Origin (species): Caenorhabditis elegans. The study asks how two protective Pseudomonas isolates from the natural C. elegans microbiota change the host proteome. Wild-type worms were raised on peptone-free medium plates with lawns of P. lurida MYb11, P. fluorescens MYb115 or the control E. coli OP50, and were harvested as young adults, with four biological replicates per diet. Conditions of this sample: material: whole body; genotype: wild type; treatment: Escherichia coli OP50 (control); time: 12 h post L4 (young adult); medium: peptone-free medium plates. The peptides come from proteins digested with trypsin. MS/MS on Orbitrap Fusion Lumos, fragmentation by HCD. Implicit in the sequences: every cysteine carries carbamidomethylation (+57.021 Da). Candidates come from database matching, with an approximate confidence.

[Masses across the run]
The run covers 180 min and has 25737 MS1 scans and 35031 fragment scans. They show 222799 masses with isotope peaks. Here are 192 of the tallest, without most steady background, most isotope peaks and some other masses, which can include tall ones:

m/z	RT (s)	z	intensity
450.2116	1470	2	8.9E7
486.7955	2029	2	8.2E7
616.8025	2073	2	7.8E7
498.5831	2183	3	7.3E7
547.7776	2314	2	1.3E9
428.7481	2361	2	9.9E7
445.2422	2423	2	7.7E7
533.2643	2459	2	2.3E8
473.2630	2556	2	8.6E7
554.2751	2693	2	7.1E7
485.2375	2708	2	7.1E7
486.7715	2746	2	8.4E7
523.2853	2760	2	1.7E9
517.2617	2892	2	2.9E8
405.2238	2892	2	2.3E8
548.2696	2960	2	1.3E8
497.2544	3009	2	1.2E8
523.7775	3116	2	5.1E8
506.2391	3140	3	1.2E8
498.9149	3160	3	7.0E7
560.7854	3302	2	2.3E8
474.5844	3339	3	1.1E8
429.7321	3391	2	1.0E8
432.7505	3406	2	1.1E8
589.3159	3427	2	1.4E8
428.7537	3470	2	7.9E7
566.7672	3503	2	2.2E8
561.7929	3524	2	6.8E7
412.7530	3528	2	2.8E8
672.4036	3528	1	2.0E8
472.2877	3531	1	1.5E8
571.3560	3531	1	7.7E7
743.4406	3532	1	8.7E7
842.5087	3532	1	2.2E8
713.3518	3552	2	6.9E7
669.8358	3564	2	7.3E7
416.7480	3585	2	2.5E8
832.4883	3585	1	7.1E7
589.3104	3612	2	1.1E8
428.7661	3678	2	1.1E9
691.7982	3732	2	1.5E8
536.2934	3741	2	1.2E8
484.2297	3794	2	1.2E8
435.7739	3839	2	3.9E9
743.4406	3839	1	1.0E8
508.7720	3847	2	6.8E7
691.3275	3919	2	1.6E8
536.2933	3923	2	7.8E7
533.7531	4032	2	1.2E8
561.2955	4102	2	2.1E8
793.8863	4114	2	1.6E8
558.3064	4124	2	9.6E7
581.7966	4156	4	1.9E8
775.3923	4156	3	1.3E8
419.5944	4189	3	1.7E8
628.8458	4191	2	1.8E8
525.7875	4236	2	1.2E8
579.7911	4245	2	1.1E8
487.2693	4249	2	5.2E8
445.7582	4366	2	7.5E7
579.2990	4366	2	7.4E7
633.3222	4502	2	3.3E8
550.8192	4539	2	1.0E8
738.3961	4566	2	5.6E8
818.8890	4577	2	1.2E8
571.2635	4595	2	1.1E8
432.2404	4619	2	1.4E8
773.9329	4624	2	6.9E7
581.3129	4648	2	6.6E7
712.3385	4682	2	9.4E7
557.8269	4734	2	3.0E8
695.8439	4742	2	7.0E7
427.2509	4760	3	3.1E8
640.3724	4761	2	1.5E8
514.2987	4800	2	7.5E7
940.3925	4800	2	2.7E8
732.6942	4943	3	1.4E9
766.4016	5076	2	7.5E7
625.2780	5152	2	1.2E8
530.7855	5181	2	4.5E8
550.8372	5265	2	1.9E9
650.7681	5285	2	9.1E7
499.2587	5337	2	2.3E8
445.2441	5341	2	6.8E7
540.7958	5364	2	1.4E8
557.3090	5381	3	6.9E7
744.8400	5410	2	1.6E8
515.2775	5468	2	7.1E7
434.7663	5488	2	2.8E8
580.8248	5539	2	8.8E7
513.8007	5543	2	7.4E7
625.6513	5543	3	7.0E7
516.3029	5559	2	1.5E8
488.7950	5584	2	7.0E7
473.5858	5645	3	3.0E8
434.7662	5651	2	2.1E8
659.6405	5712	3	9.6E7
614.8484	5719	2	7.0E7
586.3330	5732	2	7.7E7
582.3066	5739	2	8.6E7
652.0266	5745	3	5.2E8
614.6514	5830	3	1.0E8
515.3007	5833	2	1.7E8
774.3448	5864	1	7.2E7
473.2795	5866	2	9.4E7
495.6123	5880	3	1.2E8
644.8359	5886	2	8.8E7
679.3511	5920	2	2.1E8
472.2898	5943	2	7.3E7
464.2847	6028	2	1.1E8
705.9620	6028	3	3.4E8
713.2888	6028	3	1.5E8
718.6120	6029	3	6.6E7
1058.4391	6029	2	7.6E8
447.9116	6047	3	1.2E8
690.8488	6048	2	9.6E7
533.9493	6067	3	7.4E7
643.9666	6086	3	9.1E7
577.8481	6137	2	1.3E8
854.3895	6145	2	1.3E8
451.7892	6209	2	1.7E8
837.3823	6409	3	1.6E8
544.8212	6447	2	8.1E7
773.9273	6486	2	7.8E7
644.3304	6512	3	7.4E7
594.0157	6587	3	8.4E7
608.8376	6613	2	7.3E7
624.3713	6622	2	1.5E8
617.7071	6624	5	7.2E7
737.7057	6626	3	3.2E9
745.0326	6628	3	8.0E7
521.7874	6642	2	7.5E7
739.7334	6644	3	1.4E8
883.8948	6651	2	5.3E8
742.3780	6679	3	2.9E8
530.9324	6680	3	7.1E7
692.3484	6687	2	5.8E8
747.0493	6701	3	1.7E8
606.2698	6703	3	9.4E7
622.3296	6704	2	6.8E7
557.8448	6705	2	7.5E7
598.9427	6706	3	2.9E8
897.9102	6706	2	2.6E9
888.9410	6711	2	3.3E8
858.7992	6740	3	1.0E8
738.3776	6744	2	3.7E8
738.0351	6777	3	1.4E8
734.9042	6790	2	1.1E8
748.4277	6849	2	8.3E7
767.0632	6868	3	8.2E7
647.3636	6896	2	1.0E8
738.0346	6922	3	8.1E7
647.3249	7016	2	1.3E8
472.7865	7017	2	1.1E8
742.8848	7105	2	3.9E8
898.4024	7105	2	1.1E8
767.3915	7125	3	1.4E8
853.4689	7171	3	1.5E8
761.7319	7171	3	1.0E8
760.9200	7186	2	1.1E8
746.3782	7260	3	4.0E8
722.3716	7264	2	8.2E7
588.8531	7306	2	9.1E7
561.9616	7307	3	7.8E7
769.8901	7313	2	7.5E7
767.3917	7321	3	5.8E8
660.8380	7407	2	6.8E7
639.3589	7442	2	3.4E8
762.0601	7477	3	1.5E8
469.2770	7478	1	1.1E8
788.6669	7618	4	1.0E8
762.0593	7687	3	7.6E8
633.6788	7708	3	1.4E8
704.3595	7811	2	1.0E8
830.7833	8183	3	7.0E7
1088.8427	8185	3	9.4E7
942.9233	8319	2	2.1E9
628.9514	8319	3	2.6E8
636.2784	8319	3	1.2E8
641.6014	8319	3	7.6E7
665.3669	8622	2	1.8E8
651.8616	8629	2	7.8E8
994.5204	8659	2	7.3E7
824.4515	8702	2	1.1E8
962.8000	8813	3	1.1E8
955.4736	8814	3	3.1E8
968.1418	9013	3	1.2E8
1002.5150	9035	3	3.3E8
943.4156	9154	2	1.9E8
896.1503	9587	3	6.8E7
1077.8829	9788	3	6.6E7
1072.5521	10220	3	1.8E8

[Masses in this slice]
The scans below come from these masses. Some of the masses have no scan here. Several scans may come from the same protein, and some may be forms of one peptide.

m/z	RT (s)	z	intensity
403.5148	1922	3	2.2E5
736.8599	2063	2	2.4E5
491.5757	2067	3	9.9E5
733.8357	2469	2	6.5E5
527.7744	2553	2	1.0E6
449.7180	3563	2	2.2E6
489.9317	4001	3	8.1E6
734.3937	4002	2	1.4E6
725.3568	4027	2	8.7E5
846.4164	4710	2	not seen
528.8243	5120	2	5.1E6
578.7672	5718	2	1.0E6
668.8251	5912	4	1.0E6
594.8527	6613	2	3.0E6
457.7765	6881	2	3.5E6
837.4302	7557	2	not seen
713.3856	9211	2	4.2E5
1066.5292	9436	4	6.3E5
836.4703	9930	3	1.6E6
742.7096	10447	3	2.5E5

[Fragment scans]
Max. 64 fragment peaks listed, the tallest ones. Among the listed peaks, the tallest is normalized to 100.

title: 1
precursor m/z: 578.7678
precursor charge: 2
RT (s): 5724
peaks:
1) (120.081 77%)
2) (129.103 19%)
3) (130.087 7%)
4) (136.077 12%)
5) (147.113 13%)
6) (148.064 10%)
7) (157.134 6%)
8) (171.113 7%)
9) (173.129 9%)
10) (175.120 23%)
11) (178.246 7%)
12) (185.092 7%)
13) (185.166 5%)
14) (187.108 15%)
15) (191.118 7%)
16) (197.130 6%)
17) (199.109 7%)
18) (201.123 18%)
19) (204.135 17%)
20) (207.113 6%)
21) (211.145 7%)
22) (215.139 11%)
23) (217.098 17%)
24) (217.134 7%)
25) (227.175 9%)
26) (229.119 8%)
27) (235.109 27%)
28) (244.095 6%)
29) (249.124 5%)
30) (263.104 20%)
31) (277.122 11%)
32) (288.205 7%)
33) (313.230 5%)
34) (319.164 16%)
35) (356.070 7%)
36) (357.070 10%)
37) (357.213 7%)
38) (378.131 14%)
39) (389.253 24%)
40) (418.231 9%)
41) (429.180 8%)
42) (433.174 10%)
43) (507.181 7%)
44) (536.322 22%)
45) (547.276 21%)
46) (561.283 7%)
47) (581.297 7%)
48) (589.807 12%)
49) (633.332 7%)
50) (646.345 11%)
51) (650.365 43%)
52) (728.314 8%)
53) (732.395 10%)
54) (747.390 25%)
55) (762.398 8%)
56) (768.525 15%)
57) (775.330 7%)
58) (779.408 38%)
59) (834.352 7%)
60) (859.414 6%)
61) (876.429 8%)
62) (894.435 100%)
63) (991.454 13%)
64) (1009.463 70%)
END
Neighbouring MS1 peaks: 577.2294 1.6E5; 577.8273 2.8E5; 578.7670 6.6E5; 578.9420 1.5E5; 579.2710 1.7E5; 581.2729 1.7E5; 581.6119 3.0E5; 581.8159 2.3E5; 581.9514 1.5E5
Matched peaks:
mz,ion
894.435,y7
120.081,F immonium
1009.463,y8
650.365,y5
779.408,y6
235.109,a2
389.253,y3
175.120,y1
536.322,y4
263.104,b2
378.131,b3
991.454,y8-H2O
215.139,internal-TL
876.429,y7-H2O
288.205,y2
633.332,y5-NH3
244.095,internal-EN
197.130,internal-TL-H2O
249.124,internal-FT
Best candidate: FDDENFTLR
Assignment confidence: 0.99
Source protein: Peptidyl-prolyl cis-trans isomerase E (cyn-13, Q9U2S6)

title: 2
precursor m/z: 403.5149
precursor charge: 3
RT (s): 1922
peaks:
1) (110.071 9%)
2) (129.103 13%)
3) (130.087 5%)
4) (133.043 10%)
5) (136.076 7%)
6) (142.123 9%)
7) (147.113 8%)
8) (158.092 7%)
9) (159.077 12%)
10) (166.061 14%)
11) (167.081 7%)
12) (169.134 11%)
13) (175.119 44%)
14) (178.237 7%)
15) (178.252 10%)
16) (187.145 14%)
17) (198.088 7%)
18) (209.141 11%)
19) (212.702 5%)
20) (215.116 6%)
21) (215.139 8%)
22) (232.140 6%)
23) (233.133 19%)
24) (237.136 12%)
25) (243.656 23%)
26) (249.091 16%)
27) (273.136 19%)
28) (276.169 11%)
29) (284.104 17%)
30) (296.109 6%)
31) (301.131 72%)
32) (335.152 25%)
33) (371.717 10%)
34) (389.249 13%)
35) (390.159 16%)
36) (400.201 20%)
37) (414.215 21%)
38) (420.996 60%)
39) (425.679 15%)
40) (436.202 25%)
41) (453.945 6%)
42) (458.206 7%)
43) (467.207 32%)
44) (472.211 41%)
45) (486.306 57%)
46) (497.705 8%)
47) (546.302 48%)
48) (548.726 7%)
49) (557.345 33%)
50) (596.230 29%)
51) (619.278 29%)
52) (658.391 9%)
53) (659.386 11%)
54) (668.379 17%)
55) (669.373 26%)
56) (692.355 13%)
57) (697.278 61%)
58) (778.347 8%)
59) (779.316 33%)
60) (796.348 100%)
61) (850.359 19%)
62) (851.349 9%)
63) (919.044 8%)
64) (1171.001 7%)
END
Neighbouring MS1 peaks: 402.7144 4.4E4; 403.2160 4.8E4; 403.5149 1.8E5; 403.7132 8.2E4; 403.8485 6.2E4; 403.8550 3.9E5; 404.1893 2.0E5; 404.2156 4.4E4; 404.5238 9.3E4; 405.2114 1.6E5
Matched peaks:
mz,ion
175.119,y1
472.211,y3
779.316,y5
619.278,y4
335.152,y2
850.359,y6
390.159,y5++
425.679,y6++
187.145,a2
133.043,C(cam) immonium
110.071,H immonium
215.139,b2
497.705,y8++
158.092,y1-NH3
Best candidate: ITGSACFHCR
Assignment confidence: 0.99
Source protein: CCHC-type domain-containing protein (CELE_F07E5.5, P91223)

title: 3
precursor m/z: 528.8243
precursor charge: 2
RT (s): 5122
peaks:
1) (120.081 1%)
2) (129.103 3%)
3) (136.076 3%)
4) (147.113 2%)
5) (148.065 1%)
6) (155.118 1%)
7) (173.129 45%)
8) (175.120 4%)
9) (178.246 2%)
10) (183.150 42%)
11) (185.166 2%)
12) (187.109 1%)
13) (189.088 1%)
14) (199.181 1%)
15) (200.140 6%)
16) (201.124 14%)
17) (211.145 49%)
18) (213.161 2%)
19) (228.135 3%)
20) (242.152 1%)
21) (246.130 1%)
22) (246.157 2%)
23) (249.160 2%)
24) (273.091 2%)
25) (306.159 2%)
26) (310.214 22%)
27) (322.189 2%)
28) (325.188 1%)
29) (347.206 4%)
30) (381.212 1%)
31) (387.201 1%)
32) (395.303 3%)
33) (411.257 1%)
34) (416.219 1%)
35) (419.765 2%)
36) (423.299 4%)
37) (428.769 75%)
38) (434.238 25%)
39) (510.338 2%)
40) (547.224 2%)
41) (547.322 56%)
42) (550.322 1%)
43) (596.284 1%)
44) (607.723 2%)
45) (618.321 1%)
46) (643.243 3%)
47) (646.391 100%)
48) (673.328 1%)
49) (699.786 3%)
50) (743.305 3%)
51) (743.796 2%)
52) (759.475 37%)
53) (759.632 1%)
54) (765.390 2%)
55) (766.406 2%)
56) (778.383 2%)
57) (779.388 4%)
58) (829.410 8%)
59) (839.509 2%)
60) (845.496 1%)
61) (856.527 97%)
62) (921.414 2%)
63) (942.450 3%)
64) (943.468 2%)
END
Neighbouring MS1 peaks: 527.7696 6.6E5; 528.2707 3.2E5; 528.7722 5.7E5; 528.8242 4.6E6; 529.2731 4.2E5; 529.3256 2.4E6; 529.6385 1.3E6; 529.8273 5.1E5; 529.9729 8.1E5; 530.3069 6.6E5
Matched peaks:
mz,ion
646.391,y6
856.527,y8
428.769,y8++
547.322,y5
211.145,internal-PL
173.129,a2
183.150,internal-PL-CO
759.475,y7
434.238,y4
310.214,internal-VPL
201.124,b2
423.299,internal-PLVL
175.120,y1
347.206,y3
185.166,internal-LV-CO
213.161,internal-LV
246.157,y2
839.509,y8-NH3
419.765,y8-H2O++
189.088,internal-ST
Best candidate: TVPLVLSTAR
Assignment confidence: 0.99
Source protein: Protein F37C4.5 (F37C4.5, O44400)

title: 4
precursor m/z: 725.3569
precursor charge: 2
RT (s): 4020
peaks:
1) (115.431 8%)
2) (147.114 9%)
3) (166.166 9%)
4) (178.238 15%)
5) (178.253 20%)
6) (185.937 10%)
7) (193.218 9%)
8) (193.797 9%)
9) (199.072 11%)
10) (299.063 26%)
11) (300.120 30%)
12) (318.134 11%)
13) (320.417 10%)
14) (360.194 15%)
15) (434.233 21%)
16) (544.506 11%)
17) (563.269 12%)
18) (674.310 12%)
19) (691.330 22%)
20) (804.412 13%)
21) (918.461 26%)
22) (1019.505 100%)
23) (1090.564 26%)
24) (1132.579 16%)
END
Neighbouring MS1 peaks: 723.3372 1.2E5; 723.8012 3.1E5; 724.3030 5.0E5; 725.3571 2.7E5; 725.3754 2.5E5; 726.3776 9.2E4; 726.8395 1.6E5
Matched peaks:
mz,ion
1019.505,y9
300.120,b3-H2O
918.461,y8
691.330,y6
434.233,y4
1132.579,y10
804.412,y7
563.269,y5
674.310,y6-NH3
318.134,b3
199.072,b2-H2O
147.114,y1
Best candidate: ESTITNLQEATDK
Assignment confidence: 0.99
Source protein: NAD(P)-binding domain-containing protein (rml-5, Q95XM5)

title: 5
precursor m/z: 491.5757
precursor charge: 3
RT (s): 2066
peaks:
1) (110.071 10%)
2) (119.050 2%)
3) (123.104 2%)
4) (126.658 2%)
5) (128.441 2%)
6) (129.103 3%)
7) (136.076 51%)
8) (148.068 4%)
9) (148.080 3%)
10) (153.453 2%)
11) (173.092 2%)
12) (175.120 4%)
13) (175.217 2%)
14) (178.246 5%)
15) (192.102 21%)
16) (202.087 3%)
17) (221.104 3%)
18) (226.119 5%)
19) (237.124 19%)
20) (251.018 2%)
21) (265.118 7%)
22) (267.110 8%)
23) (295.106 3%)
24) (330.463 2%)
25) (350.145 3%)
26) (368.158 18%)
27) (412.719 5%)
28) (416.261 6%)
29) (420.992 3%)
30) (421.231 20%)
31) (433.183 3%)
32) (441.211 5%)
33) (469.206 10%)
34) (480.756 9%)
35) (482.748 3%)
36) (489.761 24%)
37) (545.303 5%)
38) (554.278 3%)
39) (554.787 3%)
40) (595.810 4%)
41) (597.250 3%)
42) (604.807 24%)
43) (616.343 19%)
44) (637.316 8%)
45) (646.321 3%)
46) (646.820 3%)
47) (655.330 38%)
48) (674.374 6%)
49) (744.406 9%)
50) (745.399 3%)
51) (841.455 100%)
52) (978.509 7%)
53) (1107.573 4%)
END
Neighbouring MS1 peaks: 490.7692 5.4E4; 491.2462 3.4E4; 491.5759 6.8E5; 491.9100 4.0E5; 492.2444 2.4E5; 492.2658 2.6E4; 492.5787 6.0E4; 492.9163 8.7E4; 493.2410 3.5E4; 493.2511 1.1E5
Matched peaks:
mz,ion
841.455,y7
136.076,Y immonium
655.330,y11++
604.807,y10++
489.761,y8++
421.231,y7++
237.124,a2
616.343,y5
368.158,internal-TEH
110.071,H immonium
469.206,internal-TTEH
744.406,y6
480.756,y8-H2O++
267.110,internal-EH
265.118,b2
978.509,y8
416.261,y3
412.719,y7-NH3++
226.119,internal-PQ
545.303,y4
175.120,y1
646.820,y11-NH3++
646.321,y11-H2O++
554.278,y9++
350.145,internal-TEH-H2O
Best candidate: YTTEHPQAEQIR
Assignment confidence: 0.99
Source protein: Protein F37C4.5 (F37C4.5, O44400)

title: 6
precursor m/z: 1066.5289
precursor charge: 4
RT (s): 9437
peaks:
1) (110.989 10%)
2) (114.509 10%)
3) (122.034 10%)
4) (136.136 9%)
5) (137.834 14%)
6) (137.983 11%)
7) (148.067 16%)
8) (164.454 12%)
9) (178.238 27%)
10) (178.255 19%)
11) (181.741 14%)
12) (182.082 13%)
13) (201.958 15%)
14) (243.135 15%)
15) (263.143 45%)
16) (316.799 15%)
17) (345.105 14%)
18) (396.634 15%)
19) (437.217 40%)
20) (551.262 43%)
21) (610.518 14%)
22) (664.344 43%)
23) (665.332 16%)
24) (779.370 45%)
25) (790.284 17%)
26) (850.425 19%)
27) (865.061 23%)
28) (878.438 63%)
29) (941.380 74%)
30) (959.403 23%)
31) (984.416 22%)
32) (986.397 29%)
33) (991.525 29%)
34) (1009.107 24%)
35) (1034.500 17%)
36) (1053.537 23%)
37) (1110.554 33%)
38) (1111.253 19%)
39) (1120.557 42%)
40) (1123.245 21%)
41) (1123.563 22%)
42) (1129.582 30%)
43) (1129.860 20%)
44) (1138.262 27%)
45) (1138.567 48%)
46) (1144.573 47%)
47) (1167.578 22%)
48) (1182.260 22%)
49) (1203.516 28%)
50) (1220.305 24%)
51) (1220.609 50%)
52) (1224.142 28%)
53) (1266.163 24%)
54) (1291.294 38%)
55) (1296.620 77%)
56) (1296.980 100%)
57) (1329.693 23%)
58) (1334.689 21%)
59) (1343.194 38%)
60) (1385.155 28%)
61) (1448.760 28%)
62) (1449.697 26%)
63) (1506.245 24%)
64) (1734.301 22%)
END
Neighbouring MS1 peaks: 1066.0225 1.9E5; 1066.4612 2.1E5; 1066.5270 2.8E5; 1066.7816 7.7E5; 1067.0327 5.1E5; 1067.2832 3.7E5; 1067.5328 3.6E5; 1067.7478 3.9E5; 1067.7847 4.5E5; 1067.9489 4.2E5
Matched peaks: nothing assigned
Best candidate: no confident match

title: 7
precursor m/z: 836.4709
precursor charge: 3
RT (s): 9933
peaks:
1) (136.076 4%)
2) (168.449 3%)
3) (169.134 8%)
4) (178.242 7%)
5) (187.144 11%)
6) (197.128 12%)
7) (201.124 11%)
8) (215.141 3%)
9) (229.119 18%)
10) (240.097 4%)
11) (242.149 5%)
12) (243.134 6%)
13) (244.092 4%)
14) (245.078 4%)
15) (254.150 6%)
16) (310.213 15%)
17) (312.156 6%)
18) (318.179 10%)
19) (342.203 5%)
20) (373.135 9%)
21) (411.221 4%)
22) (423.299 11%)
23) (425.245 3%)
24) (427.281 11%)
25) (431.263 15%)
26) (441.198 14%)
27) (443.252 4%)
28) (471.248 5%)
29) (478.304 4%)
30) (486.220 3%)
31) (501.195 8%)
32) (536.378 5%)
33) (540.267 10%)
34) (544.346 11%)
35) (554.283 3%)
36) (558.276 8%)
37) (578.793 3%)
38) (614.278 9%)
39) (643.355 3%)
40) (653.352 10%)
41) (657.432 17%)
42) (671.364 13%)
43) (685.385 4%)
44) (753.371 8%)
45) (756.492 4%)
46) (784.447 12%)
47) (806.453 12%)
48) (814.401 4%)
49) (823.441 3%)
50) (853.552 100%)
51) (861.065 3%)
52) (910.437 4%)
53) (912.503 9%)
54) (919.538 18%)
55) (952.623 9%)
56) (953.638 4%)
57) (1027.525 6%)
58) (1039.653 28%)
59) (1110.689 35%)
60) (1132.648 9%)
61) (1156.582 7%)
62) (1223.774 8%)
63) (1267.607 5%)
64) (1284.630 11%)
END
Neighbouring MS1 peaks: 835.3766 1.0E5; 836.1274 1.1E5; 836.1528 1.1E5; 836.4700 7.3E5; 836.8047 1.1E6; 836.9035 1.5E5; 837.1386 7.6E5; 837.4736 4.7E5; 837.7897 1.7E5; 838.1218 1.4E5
Matched peaks:
mz,ion
853.552,y8
1110.689,y11
1039.653,y10
229.119,b2
657.432,y6
310.213,internal-PVL
431.263,y4
671.364,b6
784.447,b7
197.128,internal-VP
544.346,y5
423.299,internal-PVLI
427.281,y8++
1284.630,b11
201.124,a2
653.352,b6-H2O
540.267,b5-H2O
318.179,y3
373.135,internal-QDE
912.503,b8
952.623,y9
1223.774,y12
558.276,b5
169.134,internal-VP-CO
501.195,internal-QDEQ
1156.582,b10
243.134,internal-EL
1027.525,b9
1267.607,b11-NH3
471.248,b4
342.203,b3
536.378,internal-PVLIL
242.149,internal-LQ
245.078,internal-DE
244.092,internal-QD
756.492,y7
443.252,a4
486.220,internal-LQDE
215.141,internal-EL-CO
Best candidate: VELESLLQDEQIASVPVLILGNK
Assignment confidence: 0.99
Source protein: Small COPII coat GTPase SAR1 (sar-1, Q23445)

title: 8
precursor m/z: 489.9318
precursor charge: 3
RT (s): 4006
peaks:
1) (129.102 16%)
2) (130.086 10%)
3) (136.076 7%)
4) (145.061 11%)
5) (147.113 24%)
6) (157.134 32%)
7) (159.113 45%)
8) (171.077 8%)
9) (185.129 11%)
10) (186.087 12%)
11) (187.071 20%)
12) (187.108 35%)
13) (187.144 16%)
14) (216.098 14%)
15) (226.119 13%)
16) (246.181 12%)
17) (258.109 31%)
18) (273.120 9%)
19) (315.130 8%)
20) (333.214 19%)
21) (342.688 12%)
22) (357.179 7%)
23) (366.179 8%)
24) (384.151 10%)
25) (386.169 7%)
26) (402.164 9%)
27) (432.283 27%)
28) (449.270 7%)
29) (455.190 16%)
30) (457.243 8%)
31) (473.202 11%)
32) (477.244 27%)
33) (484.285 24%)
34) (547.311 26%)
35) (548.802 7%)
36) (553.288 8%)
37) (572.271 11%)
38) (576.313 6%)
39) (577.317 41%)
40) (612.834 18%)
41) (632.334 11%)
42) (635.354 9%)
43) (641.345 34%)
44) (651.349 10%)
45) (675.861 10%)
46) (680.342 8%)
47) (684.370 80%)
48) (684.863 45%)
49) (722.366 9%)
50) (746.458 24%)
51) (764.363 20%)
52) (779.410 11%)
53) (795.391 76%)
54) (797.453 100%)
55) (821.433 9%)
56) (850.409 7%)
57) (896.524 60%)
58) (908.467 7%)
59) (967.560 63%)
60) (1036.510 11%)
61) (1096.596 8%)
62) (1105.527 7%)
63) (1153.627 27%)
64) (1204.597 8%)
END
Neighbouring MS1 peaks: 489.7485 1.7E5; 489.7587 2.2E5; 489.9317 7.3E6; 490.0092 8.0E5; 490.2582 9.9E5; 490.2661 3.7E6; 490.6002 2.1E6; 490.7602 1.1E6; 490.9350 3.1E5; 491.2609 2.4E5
Matched peaks:
mz,ion
797.453,y7
684.370,y6
967.560,y9
896.524,y8
159.113,a2
684.863,y14++
577.317,y11++
187.108,b2
641.345,y13++
258.109,internal-AGE
432.283,y4
1153.627,y11
547.311,y5
147.113,y1
484.285,y9++
187.071,internal-GE
333.214,y3
612.834,y12++
129.102,y1-H2O
216.098,internal-SGA
226.119,b3-H2O
342.688,y6++
186.087,internal-GAG
246.181,y2
1036.510,b11
632.334,y13-H2O++
145.061,internal-SG
572.271,b7
675.861,y14-H2O++
130.086,y1-NH3
273.120,internal-SGAG
1096.596,y10
366.179,internal-IHD
315.130,internal-GAGE
1204.597,b13-H2O
548.802,y10++
357.179,internal-GEAV
Best candidate: VSGAGEAVIHDVSVK
Assignment confidence: 0.99
Source protein: Protein F37C4.5 (F37C4.5, O44400)

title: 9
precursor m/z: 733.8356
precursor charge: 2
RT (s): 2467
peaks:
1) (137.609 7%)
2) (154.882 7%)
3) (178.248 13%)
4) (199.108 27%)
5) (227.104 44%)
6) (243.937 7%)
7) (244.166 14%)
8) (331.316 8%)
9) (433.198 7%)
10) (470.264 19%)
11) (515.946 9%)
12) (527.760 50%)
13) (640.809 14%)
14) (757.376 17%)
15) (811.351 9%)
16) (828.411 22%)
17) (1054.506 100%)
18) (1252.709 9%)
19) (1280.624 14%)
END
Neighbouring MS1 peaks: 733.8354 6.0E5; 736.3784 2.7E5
Matched peaks:
mz,ion
1054.506,y10
527.760,y10++
227.104,internal-EP
199.108,internal-EP-CO
828.411,y8
470.264,y4
757.376,y7
640.809,y12++
244.166,y2
1280.624,y12
811.351,b8
Best candidate: GEPEPEATGEPEPK
Assignment confidence: 0.99
Source protein: CCHC-type domain-containing protein (CELE_F07E5.5, P91223)

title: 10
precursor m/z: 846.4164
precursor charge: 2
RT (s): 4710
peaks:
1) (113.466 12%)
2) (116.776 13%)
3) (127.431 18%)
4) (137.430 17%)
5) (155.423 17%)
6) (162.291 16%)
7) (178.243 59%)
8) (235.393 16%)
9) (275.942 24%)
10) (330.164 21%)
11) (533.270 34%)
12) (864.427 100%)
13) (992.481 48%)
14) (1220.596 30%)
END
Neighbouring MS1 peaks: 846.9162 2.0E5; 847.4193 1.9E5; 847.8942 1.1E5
Matched peaks:
mz,ion
864.427,y8
992.481,y9
533.270,y5
1220.596,y11
330.164,b3
Best candidate: LESAADIQPAYPSSSR
Assignment confidence: 0.90
Source protein: Serine/threonine-protein kinase plk-2 (plk-2, Q9N2L7)

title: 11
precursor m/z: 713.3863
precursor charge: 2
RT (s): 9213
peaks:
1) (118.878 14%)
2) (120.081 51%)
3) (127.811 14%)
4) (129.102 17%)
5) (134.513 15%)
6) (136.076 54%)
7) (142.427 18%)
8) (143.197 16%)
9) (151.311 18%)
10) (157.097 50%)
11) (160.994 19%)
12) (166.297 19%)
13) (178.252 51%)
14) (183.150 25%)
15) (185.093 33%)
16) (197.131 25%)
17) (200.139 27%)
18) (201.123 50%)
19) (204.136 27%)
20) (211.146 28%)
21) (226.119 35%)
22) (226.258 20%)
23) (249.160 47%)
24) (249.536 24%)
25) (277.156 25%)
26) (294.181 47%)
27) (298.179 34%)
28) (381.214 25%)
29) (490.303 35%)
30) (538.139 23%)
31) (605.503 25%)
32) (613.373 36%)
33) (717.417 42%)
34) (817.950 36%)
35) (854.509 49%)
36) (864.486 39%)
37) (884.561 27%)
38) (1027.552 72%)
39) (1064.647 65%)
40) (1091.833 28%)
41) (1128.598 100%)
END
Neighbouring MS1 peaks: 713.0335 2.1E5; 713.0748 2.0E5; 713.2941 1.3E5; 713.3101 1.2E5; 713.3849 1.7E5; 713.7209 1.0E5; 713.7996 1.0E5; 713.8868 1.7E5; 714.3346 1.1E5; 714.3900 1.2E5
Matched peaks:
mz,ion
1128.598,y10
1027.552,y9
136.076,Y immonium
120.081,F immonium
157.097,a2
717.417,y7
864.486,y8
298.179,b3
185.093,b2
204.136,y2
381.214,b4-H2O
129.102,y1-H2O
Best candidate: SPLTYFSELLAGK
Assignment confidence: 0.99
Source protein: ATP-dependent zinc metalloprotease YME1 homolog (ymel-1, P54813)

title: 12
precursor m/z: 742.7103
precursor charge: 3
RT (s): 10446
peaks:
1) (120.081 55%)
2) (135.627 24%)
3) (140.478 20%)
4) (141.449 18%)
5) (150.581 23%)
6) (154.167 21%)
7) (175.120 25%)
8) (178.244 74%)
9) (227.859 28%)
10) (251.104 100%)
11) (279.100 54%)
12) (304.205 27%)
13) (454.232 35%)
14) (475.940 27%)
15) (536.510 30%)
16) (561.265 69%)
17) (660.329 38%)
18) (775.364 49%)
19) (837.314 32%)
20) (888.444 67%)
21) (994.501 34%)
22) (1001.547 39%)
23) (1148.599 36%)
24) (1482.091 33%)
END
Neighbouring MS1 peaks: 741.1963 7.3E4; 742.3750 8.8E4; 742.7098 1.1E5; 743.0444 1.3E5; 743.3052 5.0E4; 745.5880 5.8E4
Matched peaks:
mz,ion
251.104,a2
561.265,y5
888.444,y8
120.081,F immonium
279.100,b2
775.364,y7
660.329,y6
1148.599,y10
454.232,internal-PAVDA
175.120,y1
Best candidate: DYFPAVDAVVFLIDVADAER via the M+1 peak
Assignment confidence: 0.90
Source protein: Small COPII coat GTPase SAR1 (sar-1, Q23445)

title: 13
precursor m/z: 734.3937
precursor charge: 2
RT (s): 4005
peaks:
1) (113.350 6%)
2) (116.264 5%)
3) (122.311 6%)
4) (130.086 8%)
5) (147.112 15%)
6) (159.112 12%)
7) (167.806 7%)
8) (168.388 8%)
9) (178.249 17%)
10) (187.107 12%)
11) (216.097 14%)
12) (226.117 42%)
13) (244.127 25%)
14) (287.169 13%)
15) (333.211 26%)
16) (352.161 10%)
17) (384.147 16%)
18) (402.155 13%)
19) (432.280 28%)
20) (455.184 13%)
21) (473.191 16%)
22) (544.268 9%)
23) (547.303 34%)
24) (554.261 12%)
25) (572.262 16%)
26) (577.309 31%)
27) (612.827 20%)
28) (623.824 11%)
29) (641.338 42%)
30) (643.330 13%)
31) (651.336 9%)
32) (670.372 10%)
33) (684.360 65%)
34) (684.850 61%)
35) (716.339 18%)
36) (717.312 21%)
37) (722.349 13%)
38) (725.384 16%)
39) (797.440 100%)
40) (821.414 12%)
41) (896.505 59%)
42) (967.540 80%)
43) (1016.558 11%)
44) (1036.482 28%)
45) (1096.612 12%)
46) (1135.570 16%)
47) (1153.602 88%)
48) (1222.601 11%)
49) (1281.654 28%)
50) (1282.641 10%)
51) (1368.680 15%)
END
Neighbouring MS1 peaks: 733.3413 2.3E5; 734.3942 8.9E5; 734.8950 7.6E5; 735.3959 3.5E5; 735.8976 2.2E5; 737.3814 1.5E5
The same neutral mass as scan 8, in a different charge state and at about the same time. Shared peaks include scan 8's y8, y9, y10, y11, y11++, y12++, y13++ and y14++.
Matched peaks:
mz,ion
797.440,y7
1153.602,y11
967.540,y9
684.360,y6
684.850,y14++
896.505,y8
226.117,b3-H2O
641.338,y13++
547.303,y5
577.309,y11++
1036.482,b11
432.280,y4
1281.654,y13
333.211,y3
244.127,b3
612.827,y12++
1135.570,b12
725.384,precursor-H2O++
572.262,b7
1368.680,y14
147.112,y1
216.097,internal-SGA
1096.612,y10
187.107,b2
554.261,b7-H2O
159.112,a2
1222.601,b13
352.161,internal-HDV
544.268,a7
130.086,y1-NH3
Best candidate: VSGAGEAVIHDVSVK
Assignment confidence: 0.99
Source protein: Protein F37C4.5 (F37C4.5, O44400)

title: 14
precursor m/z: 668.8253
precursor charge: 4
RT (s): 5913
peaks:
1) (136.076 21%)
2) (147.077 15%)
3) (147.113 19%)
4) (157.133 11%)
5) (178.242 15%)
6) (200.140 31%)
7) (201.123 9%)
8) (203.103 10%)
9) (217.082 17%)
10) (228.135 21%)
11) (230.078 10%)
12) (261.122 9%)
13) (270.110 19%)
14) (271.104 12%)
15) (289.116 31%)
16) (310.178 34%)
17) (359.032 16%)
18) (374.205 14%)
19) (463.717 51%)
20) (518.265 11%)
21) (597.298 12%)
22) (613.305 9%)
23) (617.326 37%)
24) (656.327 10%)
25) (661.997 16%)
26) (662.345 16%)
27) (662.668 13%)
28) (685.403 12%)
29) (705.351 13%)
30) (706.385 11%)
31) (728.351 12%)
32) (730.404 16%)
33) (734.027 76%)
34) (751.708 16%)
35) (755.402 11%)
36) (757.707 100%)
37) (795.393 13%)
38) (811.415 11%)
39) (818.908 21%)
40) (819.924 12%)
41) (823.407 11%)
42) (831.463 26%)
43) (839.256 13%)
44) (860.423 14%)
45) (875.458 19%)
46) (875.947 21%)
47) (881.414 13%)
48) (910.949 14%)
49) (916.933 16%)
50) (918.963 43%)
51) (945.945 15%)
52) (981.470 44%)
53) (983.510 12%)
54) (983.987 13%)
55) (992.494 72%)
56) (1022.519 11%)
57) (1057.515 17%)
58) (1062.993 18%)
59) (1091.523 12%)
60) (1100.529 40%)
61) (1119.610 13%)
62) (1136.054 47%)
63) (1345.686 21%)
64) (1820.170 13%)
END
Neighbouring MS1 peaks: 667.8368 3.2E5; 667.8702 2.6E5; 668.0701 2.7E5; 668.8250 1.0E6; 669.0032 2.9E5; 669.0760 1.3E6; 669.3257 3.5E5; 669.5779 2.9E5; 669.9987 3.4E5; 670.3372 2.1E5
Matched peaks:
mz,ion
757.707,y20+++
734.027,y19+++
992.494,y17++
463.717,y7++
1136.054,y20++
918.963,y16++
1100.529,y19++
310.178,y2
200.140,internal-NI-CO
289.116,b3
228.135,internal-NI
136.076,Y immonium
818.908,y14++
875.458,y15++
147.113,y1
217.082,internal-SE
661.997,y17+++
147.077,a2
983.987,y17-NH3++
795.393,y21+++
271.104,b3-H2O
1091.523,y19-H2O++
983.510,y17-H2O++
811.415,y6
201.123,internal-SI
261.122,a3
Best candidate: SSNIASEFSIGRPATIDDRTDEYK
Assignment confidence: 0.90
Source protein: Protein F37C4.5 (F37C4.5, O44400)

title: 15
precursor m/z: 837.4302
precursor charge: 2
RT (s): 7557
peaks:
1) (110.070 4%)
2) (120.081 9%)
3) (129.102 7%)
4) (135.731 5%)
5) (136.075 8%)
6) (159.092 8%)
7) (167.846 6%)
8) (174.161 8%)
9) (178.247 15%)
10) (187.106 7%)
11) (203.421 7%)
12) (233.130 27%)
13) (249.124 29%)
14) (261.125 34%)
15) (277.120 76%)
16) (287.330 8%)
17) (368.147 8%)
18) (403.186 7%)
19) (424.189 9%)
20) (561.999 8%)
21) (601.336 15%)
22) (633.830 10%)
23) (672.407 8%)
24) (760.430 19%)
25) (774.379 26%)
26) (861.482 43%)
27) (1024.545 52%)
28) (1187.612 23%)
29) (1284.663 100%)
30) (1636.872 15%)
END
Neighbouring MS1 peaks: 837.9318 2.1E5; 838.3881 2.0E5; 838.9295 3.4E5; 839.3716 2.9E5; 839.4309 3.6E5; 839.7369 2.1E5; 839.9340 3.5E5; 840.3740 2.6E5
Matched peaks:
mz,ion
1284.663,y11
277.120,b2
1024.545,y9
861.482,y8
261.125,internal-PY
249.124,a2
233.130,internal-PY-CO
1187.612,y10
760.430,y7
633.830,y11-H2O++
120.081,F immonium
424.189,internal-PYY
136.075,Y immonium
Best candidate: FEIPYYTTSGLQVR
Assignment confidence: 0.90
Source protein: MHD domain-containing protein (apm-1, O01755)

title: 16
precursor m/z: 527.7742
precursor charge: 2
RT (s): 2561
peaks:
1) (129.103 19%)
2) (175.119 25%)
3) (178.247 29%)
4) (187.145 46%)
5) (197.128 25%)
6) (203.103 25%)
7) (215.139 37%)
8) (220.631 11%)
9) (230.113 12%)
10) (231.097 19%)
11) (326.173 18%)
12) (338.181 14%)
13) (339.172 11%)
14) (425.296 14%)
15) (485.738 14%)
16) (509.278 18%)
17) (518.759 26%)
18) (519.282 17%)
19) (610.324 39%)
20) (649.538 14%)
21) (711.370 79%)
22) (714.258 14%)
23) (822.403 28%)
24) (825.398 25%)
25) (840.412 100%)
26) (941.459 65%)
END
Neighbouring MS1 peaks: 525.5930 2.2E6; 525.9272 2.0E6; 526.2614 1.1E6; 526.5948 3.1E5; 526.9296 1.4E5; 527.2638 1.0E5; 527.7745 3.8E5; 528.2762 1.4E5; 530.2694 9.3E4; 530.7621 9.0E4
Matched peaks:
mz,ion
840.412,y7
711.370,y6
941.459,y8
187.145,a2
610.324,y5
215.139,b2
822.403,y7-H2O
197.128,b2-H2O
203.103,internal-TT
129.103,y1-H2O
231.097,internal-TE
326.173,b3-H2O
509.278,y4
Best candidate: LTETTTNFK
Assignment confidence: 0.99
Source protein: CCHC-type domain-containing protein (CELE_F07E5.5, P91223)

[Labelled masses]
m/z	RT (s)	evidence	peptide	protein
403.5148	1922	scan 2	ITGSACFHCR	CCHC-type domain-containing protein (P91223)
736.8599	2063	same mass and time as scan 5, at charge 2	YTTEHPQAEQIR	F37C4.5
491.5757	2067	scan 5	YTTEHPQAEQIR	F37C4.5
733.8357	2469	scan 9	GEPEPEATGEPEPK	CCHC-type domain-containing protein (P91223)
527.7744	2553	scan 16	LTETTTNFK	CCHC-type domain-containing protein (P91223)
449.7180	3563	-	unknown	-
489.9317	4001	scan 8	VSGAGEAVIHDVSVK	F37C4.5
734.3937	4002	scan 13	VSGAGEAVIHDVSVK	F37C4.5
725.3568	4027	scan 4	ESTITNLQEATDK	rml-5
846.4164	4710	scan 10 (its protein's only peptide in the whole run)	LESAADIQPAYPSSSR	plk-2 (rests on one peptide)
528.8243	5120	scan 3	TVPLVLSTAR	F37C4.5
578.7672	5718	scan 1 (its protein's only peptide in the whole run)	FDDENFTLR	cyn-13 (rests on one peptide)
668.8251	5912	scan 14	SSNIASEFSIGRPATIDDRTDEYK	F37C4.5
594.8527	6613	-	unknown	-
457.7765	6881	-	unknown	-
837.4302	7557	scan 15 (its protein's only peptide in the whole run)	FEIPYYTTSGLQVR	apm-1 (rests on one peptide)
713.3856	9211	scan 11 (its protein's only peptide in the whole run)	SPLTYFSELLAGK	ymel-1 (rests on one peptide)
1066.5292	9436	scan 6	unknown	-
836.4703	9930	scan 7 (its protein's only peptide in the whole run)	VELESLLQDEQIASVPVLILGNK	sar-1 (rests on one peptide)
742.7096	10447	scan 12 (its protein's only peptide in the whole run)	DYFPAVDAVVFLIDVADAER via the M+1 peak	sar-1 (rests on one peptide)

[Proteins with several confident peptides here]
- Scans 2, 9 and 16: 3 peptides of CCHC-type domain-containing protein (CELE_F07E5.5, P91223). These scans cover residues 80-93, 125-133 and 226-235 of its 384 residues.
- Scans 3, 5, 8, 13 and 14: 4 peptides of Protein F37C4.5 (F37C4.5, O44400). These scans cover residues 63-77, 259-268, 337-360 and 540-551 of its 556 residues.
- Scans 7 and 12: 2 peptides of Small COPII coat GTPase SAR1 (sar-1, Q23445). These scans cover residues 84-103 and 109-131 of its 193 residues.